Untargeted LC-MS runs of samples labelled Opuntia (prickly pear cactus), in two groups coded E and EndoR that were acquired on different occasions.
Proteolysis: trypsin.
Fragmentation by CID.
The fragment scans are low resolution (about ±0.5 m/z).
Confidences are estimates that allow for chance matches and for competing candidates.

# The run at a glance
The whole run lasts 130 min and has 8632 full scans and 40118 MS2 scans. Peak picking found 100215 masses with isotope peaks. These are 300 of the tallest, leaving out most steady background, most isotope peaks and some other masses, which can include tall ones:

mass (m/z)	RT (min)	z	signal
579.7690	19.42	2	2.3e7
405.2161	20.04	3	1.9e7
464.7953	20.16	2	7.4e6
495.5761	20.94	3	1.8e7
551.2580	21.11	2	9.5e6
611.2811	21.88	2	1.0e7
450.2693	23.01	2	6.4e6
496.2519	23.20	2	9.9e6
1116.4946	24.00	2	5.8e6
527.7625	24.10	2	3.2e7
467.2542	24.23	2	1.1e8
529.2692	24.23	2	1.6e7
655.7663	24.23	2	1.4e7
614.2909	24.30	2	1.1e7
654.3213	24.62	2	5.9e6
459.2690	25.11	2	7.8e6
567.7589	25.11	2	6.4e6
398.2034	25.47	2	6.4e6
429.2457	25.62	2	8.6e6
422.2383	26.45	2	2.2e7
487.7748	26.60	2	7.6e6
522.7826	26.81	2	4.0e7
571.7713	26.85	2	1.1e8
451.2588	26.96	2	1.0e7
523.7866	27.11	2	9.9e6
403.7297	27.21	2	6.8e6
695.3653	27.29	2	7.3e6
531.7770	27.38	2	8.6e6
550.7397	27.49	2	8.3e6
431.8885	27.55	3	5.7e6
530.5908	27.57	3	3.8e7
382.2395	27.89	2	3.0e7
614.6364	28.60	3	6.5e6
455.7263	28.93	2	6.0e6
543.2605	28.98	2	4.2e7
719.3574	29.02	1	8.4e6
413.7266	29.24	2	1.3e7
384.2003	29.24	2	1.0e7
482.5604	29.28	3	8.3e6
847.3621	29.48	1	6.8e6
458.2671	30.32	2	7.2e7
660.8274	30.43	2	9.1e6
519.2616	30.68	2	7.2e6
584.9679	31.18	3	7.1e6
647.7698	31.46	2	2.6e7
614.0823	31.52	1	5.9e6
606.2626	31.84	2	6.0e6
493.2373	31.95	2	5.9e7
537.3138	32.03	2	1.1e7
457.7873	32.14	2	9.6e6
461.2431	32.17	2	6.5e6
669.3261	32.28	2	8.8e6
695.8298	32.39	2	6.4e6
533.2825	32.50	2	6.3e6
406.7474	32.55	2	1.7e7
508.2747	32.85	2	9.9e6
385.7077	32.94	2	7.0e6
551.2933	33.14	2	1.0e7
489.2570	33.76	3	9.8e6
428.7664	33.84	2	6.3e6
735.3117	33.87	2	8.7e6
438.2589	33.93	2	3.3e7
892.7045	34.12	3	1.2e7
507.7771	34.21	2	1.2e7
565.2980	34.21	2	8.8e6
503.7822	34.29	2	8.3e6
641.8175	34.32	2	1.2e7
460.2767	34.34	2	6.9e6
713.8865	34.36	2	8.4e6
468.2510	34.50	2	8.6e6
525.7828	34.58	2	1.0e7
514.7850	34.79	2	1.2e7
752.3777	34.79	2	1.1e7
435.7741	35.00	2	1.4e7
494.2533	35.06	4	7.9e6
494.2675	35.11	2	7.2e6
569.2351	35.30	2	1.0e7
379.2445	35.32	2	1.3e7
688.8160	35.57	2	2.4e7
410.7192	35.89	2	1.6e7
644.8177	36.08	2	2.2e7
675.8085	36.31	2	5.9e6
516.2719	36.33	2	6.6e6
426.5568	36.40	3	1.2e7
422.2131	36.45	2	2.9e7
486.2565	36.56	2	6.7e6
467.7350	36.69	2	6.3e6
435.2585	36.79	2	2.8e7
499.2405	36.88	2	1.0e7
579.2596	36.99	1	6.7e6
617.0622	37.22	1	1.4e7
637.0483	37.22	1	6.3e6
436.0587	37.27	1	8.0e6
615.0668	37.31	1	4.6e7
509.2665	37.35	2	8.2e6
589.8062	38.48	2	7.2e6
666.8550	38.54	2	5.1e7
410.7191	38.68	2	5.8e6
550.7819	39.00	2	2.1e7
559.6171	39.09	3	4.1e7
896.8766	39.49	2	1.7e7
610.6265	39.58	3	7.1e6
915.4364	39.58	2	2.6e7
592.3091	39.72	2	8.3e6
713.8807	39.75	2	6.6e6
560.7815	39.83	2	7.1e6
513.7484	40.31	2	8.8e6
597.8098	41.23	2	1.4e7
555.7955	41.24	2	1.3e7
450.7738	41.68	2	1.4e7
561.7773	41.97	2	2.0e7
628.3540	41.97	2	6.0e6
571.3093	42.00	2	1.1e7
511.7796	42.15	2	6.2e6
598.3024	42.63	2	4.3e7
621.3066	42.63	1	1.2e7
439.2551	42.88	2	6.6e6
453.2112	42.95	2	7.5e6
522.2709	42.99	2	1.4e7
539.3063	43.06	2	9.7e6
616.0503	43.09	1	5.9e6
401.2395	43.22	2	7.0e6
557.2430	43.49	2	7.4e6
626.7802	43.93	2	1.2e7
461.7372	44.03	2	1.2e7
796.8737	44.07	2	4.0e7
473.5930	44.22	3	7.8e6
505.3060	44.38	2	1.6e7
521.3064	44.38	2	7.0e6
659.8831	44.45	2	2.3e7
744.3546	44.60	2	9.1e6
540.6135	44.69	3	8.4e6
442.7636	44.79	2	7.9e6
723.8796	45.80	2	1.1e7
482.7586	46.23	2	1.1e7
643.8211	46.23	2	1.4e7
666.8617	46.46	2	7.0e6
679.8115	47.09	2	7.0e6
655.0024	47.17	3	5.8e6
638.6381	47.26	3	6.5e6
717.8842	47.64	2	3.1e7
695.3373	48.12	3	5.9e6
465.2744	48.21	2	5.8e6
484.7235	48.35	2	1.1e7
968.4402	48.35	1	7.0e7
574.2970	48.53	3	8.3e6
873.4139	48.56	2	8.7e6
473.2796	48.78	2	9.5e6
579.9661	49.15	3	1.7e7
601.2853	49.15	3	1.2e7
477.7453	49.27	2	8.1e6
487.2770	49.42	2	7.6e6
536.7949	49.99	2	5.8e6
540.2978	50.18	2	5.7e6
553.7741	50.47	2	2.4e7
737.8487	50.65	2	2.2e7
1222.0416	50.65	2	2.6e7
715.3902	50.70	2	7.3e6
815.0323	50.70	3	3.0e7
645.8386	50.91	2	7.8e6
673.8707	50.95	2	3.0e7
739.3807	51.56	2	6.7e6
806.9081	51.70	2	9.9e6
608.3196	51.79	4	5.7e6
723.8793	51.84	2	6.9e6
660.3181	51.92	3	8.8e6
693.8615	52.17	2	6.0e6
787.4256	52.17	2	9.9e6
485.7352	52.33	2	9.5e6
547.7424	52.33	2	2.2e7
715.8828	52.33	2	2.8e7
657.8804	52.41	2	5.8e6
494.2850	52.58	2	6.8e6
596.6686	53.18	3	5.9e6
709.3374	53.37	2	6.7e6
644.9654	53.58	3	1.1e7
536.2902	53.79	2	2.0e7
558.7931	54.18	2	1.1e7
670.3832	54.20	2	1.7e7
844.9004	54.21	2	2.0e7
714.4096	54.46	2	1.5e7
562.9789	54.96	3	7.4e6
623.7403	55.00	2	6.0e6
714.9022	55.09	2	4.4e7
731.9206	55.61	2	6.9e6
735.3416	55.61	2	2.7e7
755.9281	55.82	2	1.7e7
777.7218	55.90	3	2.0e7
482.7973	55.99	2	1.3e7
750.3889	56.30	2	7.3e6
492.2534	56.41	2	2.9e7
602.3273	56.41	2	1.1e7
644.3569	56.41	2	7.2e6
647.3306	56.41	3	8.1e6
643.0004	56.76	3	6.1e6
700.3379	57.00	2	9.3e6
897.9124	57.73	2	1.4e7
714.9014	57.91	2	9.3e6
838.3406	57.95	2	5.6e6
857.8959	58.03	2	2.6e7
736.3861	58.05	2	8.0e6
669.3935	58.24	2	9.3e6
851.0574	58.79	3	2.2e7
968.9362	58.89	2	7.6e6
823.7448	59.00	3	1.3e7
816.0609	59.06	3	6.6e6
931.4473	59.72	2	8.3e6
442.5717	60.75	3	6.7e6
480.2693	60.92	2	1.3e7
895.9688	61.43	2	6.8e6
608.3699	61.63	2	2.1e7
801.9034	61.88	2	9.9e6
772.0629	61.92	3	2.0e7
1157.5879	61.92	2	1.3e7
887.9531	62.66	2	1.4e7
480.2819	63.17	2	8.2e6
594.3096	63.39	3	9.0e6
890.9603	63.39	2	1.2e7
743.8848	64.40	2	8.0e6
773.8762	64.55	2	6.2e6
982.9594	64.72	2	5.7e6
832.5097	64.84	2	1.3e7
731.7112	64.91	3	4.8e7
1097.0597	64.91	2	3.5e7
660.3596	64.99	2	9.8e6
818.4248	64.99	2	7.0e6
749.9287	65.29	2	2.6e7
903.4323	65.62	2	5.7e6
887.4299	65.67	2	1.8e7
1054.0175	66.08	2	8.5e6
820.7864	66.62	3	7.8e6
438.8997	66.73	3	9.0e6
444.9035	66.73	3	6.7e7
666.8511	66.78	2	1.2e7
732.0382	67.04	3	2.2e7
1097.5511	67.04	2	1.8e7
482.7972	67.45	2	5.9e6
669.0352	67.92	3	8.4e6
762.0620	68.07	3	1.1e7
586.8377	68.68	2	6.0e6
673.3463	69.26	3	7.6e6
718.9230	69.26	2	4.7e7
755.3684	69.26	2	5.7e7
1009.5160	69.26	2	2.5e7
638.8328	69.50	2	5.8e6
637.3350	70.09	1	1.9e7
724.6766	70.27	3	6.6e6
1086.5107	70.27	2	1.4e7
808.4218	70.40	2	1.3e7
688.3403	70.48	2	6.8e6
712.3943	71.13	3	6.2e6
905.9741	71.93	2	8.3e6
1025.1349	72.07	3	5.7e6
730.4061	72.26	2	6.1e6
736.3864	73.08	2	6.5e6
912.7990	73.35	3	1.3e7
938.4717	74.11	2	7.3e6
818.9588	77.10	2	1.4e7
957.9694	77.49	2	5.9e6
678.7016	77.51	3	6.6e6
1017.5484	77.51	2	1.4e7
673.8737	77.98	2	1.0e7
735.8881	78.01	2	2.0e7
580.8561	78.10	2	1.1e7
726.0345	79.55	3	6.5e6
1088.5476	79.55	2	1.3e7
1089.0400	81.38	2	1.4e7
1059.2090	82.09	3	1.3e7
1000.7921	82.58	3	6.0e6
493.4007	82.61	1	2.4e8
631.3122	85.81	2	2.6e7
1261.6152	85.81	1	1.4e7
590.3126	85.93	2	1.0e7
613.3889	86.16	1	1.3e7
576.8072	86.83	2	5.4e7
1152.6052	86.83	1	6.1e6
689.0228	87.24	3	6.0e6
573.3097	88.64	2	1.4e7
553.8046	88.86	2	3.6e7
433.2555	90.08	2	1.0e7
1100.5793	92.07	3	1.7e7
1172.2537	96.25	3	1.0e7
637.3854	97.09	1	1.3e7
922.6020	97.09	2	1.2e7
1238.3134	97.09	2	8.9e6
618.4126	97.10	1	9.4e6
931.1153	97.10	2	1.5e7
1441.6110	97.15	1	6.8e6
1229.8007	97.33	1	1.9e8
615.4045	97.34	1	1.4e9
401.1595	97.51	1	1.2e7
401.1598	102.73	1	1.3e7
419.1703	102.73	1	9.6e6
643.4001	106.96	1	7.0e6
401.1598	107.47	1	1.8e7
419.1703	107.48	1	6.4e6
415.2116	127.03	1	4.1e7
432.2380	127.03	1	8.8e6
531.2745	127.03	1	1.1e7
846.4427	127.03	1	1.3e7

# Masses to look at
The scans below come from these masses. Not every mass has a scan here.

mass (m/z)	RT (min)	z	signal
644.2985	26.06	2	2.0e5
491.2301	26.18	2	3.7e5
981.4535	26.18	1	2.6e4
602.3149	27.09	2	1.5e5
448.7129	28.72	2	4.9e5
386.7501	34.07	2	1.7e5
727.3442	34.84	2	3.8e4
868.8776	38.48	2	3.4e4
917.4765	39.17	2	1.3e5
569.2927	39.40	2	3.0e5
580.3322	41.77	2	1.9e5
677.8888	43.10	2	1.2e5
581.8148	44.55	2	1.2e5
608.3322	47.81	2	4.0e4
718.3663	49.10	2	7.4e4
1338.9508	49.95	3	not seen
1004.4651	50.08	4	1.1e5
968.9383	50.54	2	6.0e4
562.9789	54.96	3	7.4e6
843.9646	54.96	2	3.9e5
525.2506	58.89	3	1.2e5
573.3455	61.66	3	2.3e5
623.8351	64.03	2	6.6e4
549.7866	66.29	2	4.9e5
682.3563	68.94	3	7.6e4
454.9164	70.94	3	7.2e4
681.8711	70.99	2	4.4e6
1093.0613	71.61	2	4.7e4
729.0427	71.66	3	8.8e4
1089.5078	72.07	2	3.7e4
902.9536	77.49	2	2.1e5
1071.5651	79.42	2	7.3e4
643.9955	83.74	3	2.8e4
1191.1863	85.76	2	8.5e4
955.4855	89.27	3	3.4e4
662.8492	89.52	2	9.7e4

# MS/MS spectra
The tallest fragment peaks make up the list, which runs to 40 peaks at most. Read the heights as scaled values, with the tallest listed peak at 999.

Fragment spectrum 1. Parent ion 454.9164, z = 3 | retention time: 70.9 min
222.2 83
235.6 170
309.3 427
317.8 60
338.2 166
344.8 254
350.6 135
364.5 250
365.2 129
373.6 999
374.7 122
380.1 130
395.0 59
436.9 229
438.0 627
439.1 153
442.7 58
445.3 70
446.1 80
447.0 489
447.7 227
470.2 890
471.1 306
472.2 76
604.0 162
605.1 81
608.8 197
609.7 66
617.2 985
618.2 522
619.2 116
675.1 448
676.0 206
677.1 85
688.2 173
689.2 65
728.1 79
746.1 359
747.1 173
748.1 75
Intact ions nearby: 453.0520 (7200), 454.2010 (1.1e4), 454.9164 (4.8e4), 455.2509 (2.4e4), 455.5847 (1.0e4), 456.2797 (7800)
Fragment matches: 470.2 y4 | 235.6 y4 2+ | 617.2 y5 | 309.3 y5 2+ | 688.2 y6 | 344.8 y6 2+ | 380.1 y7 2+ | 604.0 b5 | 675.1 b6 | 338.2 b6 2+ | 746.1 b7 | 373.6 b7 2+ | 447.0 b8 2+ | 608.8 b11 2+ | 728.1 b7-H2O | 364.5 b7-H2O 2+ | 438.0 y8 2+ or b8-H2O 2+ | 471.1 y4 iso1 | 605.1 b5 iso1 | 618.2 y5 iso1 | 676.0 b6 iso1 | 689.2 y6 iso1 | 747.1 b7 iso1
Proposed peptide: M(ox)ELVDAAFPLLK
ID confidence: near certain

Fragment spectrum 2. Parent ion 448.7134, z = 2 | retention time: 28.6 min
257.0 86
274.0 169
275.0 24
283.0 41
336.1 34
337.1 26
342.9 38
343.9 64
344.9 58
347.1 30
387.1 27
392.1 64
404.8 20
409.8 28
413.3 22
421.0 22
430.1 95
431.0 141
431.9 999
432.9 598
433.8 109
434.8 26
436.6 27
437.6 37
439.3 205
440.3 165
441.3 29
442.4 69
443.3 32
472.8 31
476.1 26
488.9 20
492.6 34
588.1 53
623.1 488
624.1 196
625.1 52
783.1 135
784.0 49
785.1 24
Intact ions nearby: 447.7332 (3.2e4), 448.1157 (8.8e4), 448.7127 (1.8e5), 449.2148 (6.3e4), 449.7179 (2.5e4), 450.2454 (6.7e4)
Fragment matches: 347.1 y3 | 476.1 y4 | 623.1 y5 | 783.1 y6 | 274.0 b2 | 421.0 b3 | 439.3 precursor-H2O 2+ | 624.1 y5 iso1 | 784.0 y6 iso1
Proposed peptide: IC(cam)FEAEK
ID confidence: toss-up

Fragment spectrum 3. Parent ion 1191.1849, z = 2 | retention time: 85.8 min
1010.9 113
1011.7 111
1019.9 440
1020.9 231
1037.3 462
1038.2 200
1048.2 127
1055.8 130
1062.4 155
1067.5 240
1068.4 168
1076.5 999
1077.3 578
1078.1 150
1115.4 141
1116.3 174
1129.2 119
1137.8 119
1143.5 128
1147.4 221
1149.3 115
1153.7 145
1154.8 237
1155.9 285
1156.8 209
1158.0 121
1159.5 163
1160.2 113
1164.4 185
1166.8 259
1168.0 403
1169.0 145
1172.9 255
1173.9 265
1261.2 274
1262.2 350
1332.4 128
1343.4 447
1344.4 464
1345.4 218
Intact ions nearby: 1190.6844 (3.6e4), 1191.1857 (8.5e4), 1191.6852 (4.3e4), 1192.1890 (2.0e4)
Fragment matches: -
Proposed peptide: no confident match

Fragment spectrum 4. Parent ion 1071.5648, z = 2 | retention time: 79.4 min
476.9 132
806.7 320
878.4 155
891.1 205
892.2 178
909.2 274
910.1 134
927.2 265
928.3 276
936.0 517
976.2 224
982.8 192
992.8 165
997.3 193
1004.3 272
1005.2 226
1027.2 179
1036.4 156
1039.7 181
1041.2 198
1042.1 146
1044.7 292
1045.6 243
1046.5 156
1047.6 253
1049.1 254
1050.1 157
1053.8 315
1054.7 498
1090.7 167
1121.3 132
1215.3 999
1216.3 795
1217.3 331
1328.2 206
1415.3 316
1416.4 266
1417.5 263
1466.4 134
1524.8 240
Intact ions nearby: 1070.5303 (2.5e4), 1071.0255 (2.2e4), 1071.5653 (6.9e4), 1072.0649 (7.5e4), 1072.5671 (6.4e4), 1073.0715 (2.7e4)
Fragment matches: 1004.3 y9 | 1215.3 y11 | 1328.2 y12 | 1415.3 y13 | 806.7 y15 2+ | 878.4 y17 2+ | 936.0 y18 2+ | 927.2 b10 | 909.2 b10-H2O | 1121.3 b12-NH3 | 1216.3 y11 iso1 | 1416.4 y13 iso1
Proposed peptide: ASLN(deam)GSPVSLPNPGNFLSITR
ID confidence: likely

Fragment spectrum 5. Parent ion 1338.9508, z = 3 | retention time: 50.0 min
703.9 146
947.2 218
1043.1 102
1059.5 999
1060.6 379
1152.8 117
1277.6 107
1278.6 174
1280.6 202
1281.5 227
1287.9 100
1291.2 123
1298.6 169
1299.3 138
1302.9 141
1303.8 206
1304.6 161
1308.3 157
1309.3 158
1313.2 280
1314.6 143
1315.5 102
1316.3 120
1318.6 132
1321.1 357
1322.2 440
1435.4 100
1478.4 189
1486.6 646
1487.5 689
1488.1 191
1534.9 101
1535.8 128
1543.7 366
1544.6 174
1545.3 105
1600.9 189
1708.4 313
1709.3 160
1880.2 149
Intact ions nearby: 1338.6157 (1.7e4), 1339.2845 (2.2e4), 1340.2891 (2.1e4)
Fragment matches: 1277.6 y11 | 703.9 y12 2+ | 947.2 y17 2+ | 1059.5 y19 2+ | 1281.5 y23 2+ | 1486.6 y27 2+ | 1543.7 y28 2+ | 1534.9 b29 2+ or y28-H2O 2+
Proposed peptide: QAEAAESQLNPQADEENAPQVNSSVETETNKDLEEAK picked at isotope +1
ID confidence: toss-up

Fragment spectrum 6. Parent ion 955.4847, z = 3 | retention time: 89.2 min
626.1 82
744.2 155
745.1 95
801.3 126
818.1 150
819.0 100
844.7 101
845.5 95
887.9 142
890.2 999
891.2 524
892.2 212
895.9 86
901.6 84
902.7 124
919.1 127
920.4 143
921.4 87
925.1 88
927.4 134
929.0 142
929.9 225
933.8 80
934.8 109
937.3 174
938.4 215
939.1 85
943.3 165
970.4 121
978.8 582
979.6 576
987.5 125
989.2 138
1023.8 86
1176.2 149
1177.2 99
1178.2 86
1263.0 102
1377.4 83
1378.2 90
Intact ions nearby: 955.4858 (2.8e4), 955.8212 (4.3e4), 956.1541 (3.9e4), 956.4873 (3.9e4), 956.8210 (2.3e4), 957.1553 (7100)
Fragment matches: 890.2 y8 | 989.2 y9 | 744.2 y14 2+ | 901.6 y17 2+ | 1023.8 y19 2+ | 818.1 b7 | 1176.2 b10 | 1377.4 b12 | 887.9 b16 2+ | 938.4 b17 2+ | 978.8 b18-H2O 2+ | 801.3 y15 2+ or b7-NH3 | 844.7 y16 2+ or b15 2+ | 819.0 b7 iso1 | 891.2 y8 iso1 | 1177.2 b10 iso1
Proposed peptide: YC(cam)PNALVNMISNPVNSTVPIASEVFK
ID confidence: very likely

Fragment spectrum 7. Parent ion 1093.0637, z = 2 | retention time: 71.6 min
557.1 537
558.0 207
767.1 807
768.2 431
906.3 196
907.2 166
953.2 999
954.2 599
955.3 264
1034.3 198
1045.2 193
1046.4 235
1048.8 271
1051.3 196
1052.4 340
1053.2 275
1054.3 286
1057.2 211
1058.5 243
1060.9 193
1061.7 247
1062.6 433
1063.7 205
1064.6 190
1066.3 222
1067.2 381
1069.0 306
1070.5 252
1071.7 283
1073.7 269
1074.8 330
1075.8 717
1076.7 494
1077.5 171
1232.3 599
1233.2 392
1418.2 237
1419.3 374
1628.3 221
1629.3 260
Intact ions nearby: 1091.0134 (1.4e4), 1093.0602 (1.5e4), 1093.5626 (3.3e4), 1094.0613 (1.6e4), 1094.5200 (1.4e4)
Fragment matches: 557.1 y6 | 767.1 y8 | 953.2 y9 | 1052.4 y10 | 1034.3 b9 | 1232.3 b11 | 906.3 b8 or y17 2+ | 558.0 y6 iso1 | 768.2 y8 iso1 | 954.2 y9 iso1 | 1053.2 y10 iso1 | 1233.2 b11 iso1
Proposed peptide: MEISQGPYQVVWPIPAGANK
ID confidence: very likely

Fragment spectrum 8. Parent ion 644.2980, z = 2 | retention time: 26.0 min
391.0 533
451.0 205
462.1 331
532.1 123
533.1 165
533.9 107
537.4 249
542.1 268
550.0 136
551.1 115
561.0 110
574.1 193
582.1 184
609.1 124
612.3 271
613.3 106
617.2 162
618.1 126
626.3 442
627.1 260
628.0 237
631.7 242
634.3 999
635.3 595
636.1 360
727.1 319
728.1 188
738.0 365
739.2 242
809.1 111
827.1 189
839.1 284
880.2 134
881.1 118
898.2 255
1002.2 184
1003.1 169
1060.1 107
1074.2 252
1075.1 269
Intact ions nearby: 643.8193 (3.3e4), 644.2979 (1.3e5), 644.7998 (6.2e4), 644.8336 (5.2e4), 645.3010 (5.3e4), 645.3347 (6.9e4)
Fragment matches: 451.0 y4 | 738.0 y7 | 839.1 y8 | 1002.2 y9 | 532.1 b5-H2O or y5-H2O | 550.0 y5 or b5
Proposed peptide: EGVYTSTVC(cam)GSK
ID confidence: near certain

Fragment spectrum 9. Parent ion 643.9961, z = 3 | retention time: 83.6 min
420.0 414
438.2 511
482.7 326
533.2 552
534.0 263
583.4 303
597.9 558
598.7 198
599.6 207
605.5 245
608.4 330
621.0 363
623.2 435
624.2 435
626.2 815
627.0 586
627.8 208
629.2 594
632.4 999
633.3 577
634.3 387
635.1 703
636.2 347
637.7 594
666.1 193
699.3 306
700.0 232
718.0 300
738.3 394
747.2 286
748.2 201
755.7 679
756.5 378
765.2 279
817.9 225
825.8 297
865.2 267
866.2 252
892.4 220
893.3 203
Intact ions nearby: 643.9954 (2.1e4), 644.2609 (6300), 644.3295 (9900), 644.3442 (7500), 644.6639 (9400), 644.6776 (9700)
Fragment matches: 420.0 y4 | 533.2 y5 | 865.2 y8 | 583.4 y11 2+ | 666.1 b5 | 765.2 b6 | 482.7 b8 2+ | 699.3 b12 2+ | 755.7 b13 2+ | 892.4 b16 2+ | 825.8 b15-H2O 2+ | 747.2 b6-H2O or b13-H2O 2+ | 534.0 y5 iso1
Proposed peptide: YLQNFVQATFNALSADK
ID confidence: very likely

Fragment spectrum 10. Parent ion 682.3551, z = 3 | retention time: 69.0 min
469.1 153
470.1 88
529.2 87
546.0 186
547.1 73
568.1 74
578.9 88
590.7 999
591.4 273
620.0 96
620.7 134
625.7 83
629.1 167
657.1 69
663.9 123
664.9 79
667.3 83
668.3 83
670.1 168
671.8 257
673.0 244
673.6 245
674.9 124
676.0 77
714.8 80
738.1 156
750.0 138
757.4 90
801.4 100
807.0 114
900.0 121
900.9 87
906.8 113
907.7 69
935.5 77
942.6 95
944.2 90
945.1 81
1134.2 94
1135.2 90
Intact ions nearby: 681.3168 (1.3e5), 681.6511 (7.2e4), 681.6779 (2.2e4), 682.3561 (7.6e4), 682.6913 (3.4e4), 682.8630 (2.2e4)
Fragment matches: 546.0 y5 | 674.9 y6 | 944.2 b10 | 529.2 b11 2+ | 578.9 b12 2+ | 629.1 b13 2+ | 547.1 y5 iso1
Proposed peptide: TTADTAGNVLLVTIEGNEAR
ID confidence: likely

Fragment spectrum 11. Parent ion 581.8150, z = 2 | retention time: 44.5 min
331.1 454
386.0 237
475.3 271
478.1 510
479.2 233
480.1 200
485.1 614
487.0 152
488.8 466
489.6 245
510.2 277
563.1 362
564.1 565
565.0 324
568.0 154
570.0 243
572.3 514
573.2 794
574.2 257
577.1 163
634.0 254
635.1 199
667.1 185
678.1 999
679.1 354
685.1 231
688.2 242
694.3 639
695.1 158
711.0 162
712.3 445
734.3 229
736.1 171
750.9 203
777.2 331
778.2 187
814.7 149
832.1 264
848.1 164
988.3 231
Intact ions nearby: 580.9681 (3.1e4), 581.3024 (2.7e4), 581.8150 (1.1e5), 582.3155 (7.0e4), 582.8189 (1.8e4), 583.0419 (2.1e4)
Fragment matches: 331.1 y3 | 478.1 y4 | 577.1 y5 | 678.1 y6 | 777.2 y7 | 848.1 y8 | 488.8 y9 2+ | 386.0 b4 | 485.1 b5 | 685.1 b7 | 832.1 b8 | 988.3 b10 | 568.0 b6-H2O | 667.1 b7-H2O | 679.1 y6 iso1 | 778.2 y7 iso1
Proposed peptide: GEQAVTVFGVR
ID confidence: near certain

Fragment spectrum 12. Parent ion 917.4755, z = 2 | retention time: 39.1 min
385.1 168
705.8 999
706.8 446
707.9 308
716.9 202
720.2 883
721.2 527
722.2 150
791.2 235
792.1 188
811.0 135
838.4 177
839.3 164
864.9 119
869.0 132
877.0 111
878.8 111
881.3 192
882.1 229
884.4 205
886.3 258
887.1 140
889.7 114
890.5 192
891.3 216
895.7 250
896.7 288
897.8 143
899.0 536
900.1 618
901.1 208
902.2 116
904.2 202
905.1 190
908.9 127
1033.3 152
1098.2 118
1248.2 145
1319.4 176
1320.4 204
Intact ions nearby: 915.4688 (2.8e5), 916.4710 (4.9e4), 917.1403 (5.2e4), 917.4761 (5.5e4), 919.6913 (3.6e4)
Fragment matches: 385.1 y3 | 720.2 y6 | 791.2 y7 | 904.2 y8 | 1033.3 y9 | 1319.4 y12 | 716.9 y13 2+ | 838.4 y15 2+ | 886.3 y8-H2O | 721.2 y6 iso1
Proposed peptide: SAQDIANTELAPTHPIR
ID confidence: near certain

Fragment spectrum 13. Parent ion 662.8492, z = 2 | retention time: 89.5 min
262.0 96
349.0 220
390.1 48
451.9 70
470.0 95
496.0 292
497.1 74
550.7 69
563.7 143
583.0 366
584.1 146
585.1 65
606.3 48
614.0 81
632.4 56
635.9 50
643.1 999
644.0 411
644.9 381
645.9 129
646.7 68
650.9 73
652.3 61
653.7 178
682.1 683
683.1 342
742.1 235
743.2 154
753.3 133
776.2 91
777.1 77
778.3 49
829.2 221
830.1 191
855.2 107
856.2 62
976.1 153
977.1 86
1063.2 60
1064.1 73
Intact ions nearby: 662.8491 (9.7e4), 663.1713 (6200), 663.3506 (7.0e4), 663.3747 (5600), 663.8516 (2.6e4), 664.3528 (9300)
Fragment matches: 262.0 y2 | 349.0 y3 | 496.0 y4 | 643.1 y5 | 742.1 y6 | 855.2 y7 | 550.7 y10 2+ | 470.0 b5 | 583.0 b6 | 682.1 b7 | 829.2 b8 | 1063.2 b10 | 451.9 b5-H2O | 653.7 precursor-H2O 2+ | 497.1 y4 iso1 | 584.1 b6 iso1 | 644.0 y5 iso1 | 683.1 b7 iso1 | 856.2 y7 iso1
Proposed peptide: (pyro)-QLSSALVFFSSR
ID confidence: near certain

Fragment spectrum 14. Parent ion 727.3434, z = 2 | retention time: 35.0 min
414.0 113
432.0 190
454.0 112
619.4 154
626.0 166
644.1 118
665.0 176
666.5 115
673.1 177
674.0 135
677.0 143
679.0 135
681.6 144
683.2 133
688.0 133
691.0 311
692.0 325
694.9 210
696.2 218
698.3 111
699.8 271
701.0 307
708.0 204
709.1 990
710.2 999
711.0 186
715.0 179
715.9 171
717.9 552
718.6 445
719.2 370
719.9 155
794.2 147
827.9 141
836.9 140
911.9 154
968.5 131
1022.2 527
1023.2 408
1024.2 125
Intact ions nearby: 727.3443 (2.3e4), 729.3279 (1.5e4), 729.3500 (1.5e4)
Fragment matches: 454.0 y4 | 626.0 y6 | 1022.2 y10 | 619.4 y12 2+ | 432.0 b4 | 715.0 b7 | 414.0 b4-H2O | 717.9 precursor-H2O 2+ | 1023.2 y10 iso1
Proposed peptide: TDTNPEGLTASYGK
ID confidence: very likely

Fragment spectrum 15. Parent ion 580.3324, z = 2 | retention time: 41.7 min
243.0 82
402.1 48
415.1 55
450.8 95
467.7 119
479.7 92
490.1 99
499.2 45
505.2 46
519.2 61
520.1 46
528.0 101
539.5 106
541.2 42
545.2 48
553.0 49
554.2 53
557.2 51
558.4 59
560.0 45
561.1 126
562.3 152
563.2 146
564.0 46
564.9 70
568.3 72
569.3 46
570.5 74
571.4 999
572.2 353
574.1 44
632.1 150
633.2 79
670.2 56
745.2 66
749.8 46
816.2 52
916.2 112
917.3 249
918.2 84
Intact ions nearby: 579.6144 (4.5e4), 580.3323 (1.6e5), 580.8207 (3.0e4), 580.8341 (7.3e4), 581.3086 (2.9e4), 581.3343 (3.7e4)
Fragment matches: 490.1 y4 | 561.1 y5 | 632.1 y6 | 745.2 y7 | 816.2 y8 | 917.3 y9 | 243.0 b2 | 415.1 b4 | 528.0 b5 | 670.2 b7 | 571.4 precursor-H2O 2+ | 633.2 y6 iso1 | 918.2 y9 iso1
Proposed peptide: LETALAATEIK
ID confidence: near certain

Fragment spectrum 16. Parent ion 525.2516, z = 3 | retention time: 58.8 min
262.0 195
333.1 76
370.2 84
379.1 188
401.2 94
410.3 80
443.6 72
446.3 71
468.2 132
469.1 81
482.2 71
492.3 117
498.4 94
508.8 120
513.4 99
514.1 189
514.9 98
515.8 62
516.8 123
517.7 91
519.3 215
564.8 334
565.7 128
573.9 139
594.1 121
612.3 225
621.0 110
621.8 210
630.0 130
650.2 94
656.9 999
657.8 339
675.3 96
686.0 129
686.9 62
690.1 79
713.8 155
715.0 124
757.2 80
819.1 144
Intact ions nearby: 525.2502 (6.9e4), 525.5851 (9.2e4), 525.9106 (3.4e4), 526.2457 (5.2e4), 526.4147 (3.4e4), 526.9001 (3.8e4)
Fragment matches: 594.1 y5 | 513.4 y8 2+ | 564.8 y9 2+ | 656.9 y11 2+ | 713.8 y12 2+ | 262.0 b2 | 333.1 b3 | 446.3 b4 | 686.0 b6 | 686.9 b6 iso1
Proposed peptide: FNAICHFFGYQAR
ID confidence: near certain

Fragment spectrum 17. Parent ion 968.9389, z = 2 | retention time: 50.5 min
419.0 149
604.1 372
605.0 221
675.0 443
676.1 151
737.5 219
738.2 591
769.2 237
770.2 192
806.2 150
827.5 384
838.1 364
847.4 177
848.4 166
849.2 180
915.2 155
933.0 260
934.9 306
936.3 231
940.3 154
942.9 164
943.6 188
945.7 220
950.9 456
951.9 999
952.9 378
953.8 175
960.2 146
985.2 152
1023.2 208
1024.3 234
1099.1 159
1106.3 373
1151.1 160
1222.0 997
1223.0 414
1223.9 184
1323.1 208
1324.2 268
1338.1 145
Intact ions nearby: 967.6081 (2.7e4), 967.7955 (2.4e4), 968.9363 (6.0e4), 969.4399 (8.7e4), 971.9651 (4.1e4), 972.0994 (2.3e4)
Fragment matches: 604.1 y5 | 675.0 y6 | 838.1 y7 | 1023.2 y9 | 985.2 b9 | 676.1 y6 iso1
Proposed peptide: IEEELGDQANYAGEGWR
ID confidence: very likely

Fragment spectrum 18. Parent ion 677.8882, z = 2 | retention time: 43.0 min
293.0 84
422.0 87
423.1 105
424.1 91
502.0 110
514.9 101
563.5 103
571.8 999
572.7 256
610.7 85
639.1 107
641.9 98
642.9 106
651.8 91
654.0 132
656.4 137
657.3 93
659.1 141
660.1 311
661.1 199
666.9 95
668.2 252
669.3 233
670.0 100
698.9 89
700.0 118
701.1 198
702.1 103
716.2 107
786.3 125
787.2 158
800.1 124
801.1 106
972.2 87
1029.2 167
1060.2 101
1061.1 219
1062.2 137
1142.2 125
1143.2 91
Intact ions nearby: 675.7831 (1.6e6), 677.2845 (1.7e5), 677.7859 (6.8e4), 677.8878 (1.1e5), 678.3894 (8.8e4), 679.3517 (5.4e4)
Fragment matches: 502.0 y4 | 716.2 y6 | 787.2 y7 | 972.2 y9 | 1029.2 y10 | 571.8 y11 2+ | 639.1 b7 | 422.0 b5-H2O
Proposed peptide: IVLGGQADVNQLK
ID confidence: near certain

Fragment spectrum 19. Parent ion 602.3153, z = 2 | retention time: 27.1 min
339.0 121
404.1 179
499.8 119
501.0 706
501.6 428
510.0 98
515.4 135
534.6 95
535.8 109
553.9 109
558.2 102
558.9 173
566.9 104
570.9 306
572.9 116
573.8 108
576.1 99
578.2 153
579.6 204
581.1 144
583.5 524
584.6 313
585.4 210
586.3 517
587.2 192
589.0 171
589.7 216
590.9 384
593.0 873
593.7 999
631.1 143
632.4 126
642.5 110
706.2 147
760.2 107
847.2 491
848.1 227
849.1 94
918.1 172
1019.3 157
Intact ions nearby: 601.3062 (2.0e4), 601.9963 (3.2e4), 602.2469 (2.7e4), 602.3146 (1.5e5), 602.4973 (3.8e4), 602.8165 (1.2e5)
Fragment matches: 404.1 y4 | 631.1 y6 | 760.2 y7 | 847.2 y8 | 918.1 y9 | 1019.3 y10 | 510.0 y10 2+ | 558.9 y11 2+ | 572.9 b6 | 339.0 b4-H2O | 593.0 precursor-H2O 2+ | 848.1 y8 iso1
Proposed peptide: SPTASENLSAVK
ID confidence: near certain

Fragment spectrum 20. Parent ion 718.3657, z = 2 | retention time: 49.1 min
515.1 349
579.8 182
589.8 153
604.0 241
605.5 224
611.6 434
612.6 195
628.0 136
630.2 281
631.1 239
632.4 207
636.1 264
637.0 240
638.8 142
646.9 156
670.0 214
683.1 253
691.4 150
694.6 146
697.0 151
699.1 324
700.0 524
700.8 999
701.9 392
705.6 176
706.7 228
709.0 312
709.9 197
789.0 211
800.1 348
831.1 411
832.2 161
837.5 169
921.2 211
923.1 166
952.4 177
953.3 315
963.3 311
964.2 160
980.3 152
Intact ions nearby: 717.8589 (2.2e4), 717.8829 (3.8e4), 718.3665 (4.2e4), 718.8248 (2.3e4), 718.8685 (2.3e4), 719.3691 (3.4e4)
Fragment matches: 515.1 y5 | 630.2 y6 | 800.1 y8 | 963.3 y9 | 611.6 y11 2+ | 636.1 b5 | 921.2 b8 | 709.0 precursor-H2O 2+ | 964.2 y9 iso1
Proposed peptide: VNMQYGLDPTIGK
ID confidence: very likely

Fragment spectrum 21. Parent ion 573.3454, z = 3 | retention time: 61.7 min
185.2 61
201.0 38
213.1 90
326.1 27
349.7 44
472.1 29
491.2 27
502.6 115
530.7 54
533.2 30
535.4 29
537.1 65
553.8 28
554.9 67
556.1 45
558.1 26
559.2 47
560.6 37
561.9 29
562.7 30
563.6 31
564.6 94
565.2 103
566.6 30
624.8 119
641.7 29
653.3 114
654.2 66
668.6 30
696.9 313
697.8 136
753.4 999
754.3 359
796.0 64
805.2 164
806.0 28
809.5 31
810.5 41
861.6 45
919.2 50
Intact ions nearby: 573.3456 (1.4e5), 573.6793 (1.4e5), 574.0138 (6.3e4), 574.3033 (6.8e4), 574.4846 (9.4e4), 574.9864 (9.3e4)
Fragment matches: 349.7 y6 2+ | 624.8 y11 2+ | 653.3 y12 2+ | 696.9 y13 2+ | 753.4 y14 2+ | 213.1 b2 | 326.1 b3 | 185.2 a2 | 502.6 y14 3+ or b10-NH3 2+
Proposed peptide: VLISGPPIKDPEALLR
ID confidence: near certain

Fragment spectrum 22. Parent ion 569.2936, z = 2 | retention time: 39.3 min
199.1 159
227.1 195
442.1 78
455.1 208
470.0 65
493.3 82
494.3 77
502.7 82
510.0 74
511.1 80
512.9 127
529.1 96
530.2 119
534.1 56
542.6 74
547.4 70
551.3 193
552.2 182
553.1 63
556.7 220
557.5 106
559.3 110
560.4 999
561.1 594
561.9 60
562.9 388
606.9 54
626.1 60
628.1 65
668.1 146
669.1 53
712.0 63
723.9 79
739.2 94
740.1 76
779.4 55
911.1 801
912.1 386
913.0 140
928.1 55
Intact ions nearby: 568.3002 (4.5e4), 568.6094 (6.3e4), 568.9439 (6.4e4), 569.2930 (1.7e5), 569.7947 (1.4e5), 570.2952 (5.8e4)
Fragment matches: 510.0 y4 | 668.1 y6 | 739.2 y7 | 911.1 y9 | 512.9 y10 2+ | 227.1 b2 | 470.0 b5 | 628.1 b7 | 199.1 a2 | 442.1 a5 | 529.1 a6 | 560.4 precursor-H2O 2+ | 561.1 precursor-NH3 2+ | 669.1 y6 iso1 | 912.1 y9 iso1
Proposed peptide: LLGDASASFEK
ID confidence: likely
Competing matches: LIGDASASFEK (long shot)

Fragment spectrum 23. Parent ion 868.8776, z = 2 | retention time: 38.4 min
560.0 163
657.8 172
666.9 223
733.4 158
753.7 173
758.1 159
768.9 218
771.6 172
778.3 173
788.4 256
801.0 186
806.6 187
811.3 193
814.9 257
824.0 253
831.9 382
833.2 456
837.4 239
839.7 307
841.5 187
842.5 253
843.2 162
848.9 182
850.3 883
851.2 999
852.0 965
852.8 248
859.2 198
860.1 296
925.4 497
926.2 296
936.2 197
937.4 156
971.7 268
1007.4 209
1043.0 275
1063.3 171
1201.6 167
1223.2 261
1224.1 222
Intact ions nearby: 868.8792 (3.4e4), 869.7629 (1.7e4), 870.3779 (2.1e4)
Fragment matches: -
Proposed peptide: no reliable match

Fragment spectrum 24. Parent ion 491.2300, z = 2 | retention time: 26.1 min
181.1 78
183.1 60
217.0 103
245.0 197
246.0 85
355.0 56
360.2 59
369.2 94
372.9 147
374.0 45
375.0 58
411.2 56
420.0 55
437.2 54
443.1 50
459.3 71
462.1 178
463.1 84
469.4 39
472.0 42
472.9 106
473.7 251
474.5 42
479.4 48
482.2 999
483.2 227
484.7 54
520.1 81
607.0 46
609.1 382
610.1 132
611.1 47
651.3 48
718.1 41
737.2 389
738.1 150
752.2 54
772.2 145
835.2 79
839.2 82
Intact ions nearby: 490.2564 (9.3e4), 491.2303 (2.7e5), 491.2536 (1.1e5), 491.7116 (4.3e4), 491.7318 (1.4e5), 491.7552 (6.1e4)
Fragment matches: 246.0 y2 | 375.0 y3 | 462.1 y4 | 609.1 y5 | 737.2 y6 | 369.2 y6 2+ | 245.0 b2 | 372.9 b3 | 520.1 b4 | 607.0 b5 | 835.2 b7 | 355.0 b3-H2O | 718.1 b6-H2O | 217.0 a2 | 482.2 precursor-H2O 2+ | 374.0 b3 iso1 | 610.1 y5 iso1 | 738.1 y6 iso1
Proposed peptide: DEQFSEVK
ID confidence: near certain

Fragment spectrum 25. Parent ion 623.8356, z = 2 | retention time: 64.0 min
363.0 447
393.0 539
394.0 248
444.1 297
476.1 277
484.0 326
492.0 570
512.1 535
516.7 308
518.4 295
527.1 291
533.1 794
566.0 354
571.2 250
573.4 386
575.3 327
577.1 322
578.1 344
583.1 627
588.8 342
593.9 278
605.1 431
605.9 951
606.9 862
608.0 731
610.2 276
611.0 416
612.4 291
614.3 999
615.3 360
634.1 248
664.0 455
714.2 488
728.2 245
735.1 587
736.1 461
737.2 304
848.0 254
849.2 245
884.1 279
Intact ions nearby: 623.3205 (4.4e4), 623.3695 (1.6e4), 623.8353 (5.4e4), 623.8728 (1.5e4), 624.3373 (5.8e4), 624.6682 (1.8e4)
Fragment matches: 363.0 y3 | 476.1 y4 | 533.1 y5 | 664.0 y6 | 735.1 y7 | 512.1 b5 | 714.2 b7
Proposed peptide: LVDAIAMGLGMR
ID confidence: near certain

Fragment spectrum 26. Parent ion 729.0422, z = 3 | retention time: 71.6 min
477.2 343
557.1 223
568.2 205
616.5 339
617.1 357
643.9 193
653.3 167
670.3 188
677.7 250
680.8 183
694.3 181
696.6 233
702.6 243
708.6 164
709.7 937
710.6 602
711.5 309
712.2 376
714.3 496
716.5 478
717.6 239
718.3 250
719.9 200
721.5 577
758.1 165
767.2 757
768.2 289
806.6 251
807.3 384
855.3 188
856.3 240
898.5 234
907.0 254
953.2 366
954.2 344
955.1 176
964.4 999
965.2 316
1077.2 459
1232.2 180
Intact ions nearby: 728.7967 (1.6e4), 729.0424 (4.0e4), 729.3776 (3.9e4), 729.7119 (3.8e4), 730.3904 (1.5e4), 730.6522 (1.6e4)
Fragment matches: 557.1 y6 | 670.3 y7 | 767.2 y8 | 617.1 b11 2+ | 709.7 b12 2+ | 768.2 y8 iso1
Proposed peptide: MEISQGPYQVVWPIPAGANK
ID confidence: very likely

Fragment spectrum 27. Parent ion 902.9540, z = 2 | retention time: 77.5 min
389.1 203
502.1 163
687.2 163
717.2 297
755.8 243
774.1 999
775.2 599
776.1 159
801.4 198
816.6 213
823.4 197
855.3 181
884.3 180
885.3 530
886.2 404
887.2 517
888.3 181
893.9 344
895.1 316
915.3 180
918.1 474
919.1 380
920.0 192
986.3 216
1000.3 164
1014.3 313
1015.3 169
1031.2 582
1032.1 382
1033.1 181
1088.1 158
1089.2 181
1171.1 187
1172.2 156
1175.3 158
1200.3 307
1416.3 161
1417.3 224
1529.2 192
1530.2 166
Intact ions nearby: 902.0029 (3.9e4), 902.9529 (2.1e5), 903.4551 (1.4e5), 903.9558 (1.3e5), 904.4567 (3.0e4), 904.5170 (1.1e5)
Fragment matches: 389.1 y3 | 502.1 y4 | 717.2 y6 | 774.1 y7 | 887.2 y8 | 1000.3 y9 | 687.2 y13 2+ | 816.6 y15 2+ | 918.1 b8 | 1031.2 b9 | 1088.1 b10 | 1175.3 b11 | 1416.3 b13 | 893.9 precursor-H2O 2+ | 775.2 y7 iso1 | 888.3 y8 iso1 | 1032.1 b9 iso1
Proposed peptide: (ac)-MEETTGNLLGSQLLEK
ID confidence: near certain

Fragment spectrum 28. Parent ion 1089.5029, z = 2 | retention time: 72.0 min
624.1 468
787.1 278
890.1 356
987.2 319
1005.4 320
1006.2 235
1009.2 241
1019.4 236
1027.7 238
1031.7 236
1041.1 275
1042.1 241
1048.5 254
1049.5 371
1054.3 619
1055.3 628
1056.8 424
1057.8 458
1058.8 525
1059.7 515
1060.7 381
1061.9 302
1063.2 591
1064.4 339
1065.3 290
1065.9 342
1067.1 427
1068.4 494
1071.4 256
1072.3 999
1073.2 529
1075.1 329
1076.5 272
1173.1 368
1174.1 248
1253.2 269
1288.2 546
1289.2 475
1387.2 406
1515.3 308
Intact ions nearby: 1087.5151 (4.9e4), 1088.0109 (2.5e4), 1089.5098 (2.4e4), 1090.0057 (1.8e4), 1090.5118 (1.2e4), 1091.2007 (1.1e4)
Fragment matches: 624.1 y5 | 787.1 y6 | 987.2 y8 | 1173.1 y10 | 1288.2 y11 | 1387.2 y12 | 1515.3 y13 | 1009.2 y17 2+ | 890.1 b7 | 1289.2 y11 iso1
Proposed peptide: C(cam)FLELQVDGEEAYTTFQK
ID confidence: very likely

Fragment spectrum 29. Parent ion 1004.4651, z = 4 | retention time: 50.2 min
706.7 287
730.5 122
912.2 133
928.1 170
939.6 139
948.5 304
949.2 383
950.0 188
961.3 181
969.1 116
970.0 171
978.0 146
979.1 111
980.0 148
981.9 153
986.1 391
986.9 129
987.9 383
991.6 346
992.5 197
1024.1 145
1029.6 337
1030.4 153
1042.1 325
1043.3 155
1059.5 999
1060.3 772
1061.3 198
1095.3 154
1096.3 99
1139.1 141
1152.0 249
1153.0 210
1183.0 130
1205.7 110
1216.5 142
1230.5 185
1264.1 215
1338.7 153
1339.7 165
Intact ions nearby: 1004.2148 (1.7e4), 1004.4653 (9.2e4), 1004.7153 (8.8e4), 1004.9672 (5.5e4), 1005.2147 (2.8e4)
Fragment matches: 1059.5 y19 2+ | 706.7 y19 3+ | 1095.3 y20 2+ | 1152.0 y21 2+ | 1216.5 y22 2+ | 1338.7 y24 2+ | 991.6 y27 3+ | 1029.6 y28 3+ | 928.1 b9 | 1042.1 b10 | 949.2 b18 2+ | 1043.3 b10 iso1
Proposed peptide: QAEAAESQLNPQADEENAPQVNSSVETETNKDLEEAK picked at isotope +1
ID confidence: very likely

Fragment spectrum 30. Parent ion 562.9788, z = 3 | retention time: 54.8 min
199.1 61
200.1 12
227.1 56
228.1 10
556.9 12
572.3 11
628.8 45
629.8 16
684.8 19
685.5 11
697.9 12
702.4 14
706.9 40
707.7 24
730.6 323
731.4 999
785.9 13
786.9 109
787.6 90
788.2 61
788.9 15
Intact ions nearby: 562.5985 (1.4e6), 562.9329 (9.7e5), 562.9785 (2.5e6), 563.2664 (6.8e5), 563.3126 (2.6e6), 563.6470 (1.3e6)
Fragment matches: 628.8 y12 2+ | 730.6 y14 2+ | 786.9 y15 2+ | 227.1 b2 | 199.1 a2
Proposed peptide: IIGFIHYGPAGVVTDK
ID confidence: very likely

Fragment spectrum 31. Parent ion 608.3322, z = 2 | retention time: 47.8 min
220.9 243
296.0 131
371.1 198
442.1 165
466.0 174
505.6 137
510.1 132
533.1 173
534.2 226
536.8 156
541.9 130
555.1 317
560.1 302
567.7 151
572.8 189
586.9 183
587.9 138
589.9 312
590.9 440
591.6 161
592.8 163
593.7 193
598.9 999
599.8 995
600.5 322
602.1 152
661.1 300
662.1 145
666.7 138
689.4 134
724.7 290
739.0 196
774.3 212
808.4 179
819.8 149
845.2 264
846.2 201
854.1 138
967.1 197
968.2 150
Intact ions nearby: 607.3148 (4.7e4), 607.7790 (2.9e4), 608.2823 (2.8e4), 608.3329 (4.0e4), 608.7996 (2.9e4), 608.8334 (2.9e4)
Fragment matches: 560.1 y5 | 661.1 y6 | 774.3 y7 | 845.2 y8 | 371.1 b4 | 442.1 b5 | 555.1 b6 | 598.9 precursor-H2O 2+ | 662.1 y6 iso1
Proposed peptide: GDVVAITNALDK
ID confidence: very likely

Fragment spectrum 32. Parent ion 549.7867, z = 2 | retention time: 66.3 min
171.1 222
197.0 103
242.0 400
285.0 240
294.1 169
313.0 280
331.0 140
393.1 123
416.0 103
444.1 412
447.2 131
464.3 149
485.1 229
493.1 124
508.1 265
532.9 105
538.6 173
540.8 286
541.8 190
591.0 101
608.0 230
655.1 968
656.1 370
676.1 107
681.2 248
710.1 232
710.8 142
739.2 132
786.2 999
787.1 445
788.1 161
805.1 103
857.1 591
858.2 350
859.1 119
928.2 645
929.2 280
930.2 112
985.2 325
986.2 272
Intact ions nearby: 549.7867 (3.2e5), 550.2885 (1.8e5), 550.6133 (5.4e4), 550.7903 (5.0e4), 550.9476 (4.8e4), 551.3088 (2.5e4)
Fragment matches: 294.1 y2 | 393.1 y3 | 508.1 y4 | 655.1 y5 | 786.2 y6 | 857.1 y7 | 928.2 y8 | 985.2 y9 | 493.1 y9 2+ | 171.1 b2 | 242.0 b3 | 313.0 b4 | 444.1 b5 | 591.0 b6 | 805.1 b8 | 285.0 a4 | 540.8 precursor-H2O 2+ | 656.1 y5 iso1 | 787.1 y6 iso1 | 858.2 y7 iso1 | 929.2 y8 iso1
Proposed peptide: IGAAMFDVFK
ID confidence: near certain

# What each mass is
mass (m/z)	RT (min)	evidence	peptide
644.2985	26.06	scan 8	EGVYTSTVC(cam)GSK
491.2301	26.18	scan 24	DEQFSEVK
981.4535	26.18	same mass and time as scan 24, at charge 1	DEQFSEVK
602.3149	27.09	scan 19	SPTASENLSAVK
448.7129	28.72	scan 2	IC(cam)FEAEK (uncertain)
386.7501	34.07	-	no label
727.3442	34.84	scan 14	TDTNPEGLTASYGK
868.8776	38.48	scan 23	no label
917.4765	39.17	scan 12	SAQDIANTELAPTHPIR
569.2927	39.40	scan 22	LLGDASASFEK (I or L uncertain)
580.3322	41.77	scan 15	LETALAATEIK
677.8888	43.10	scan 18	IVLGGQADVNQLK
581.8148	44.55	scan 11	GEQAVTVFGVR
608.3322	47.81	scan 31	GDVVAITNALDK
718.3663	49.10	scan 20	VNMQYGLDPTIGK
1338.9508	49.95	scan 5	QAEAAESQLNPQADEENAPQVNSSVETETNKDLEEAK picked at isotope +1 (uncertain)
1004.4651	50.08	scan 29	QAEAAESQLNPQADEENAPQVNSSVETETNKDLEEAK picked at isotope +1
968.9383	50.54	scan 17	IEEELGDQANYAGEGWR
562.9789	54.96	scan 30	IIGFIHYGPAGVVTDK
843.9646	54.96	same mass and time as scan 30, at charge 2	IIGFIHYGPAGVVTDK
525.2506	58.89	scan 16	FNAICHFFGYQAR
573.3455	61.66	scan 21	VLISGPPIKDPEALLR
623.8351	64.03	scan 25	LVDAIAMGLGMR
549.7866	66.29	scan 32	IGAAMFDVFK
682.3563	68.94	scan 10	TTADTAGNVLLVTIEGNEAR (uncertain)
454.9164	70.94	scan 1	M(ox)ELVDAAFPLLK
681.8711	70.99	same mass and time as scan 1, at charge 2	M(ox)ELVDAAFPLLK
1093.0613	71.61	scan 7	MEISQGPYQVVWPIPAGANK
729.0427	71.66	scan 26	MEISQGPYQVVWPIPAGANK
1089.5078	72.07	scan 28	C(cam)FLELQVDGEEAYTTFQK
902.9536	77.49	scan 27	(ac)-MEETTGNLLGSQLLEK
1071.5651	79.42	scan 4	ASLN(deam)GSPVSLPNPGNFLSITR (uncertain)
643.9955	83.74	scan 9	YLQNFVQATFNALSADK
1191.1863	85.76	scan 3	no label
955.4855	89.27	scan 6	YC(cam)PNALVNMISNPVNSTVPIASEVFK
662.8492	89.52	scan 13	(pyro)-QLSSALVFFSSR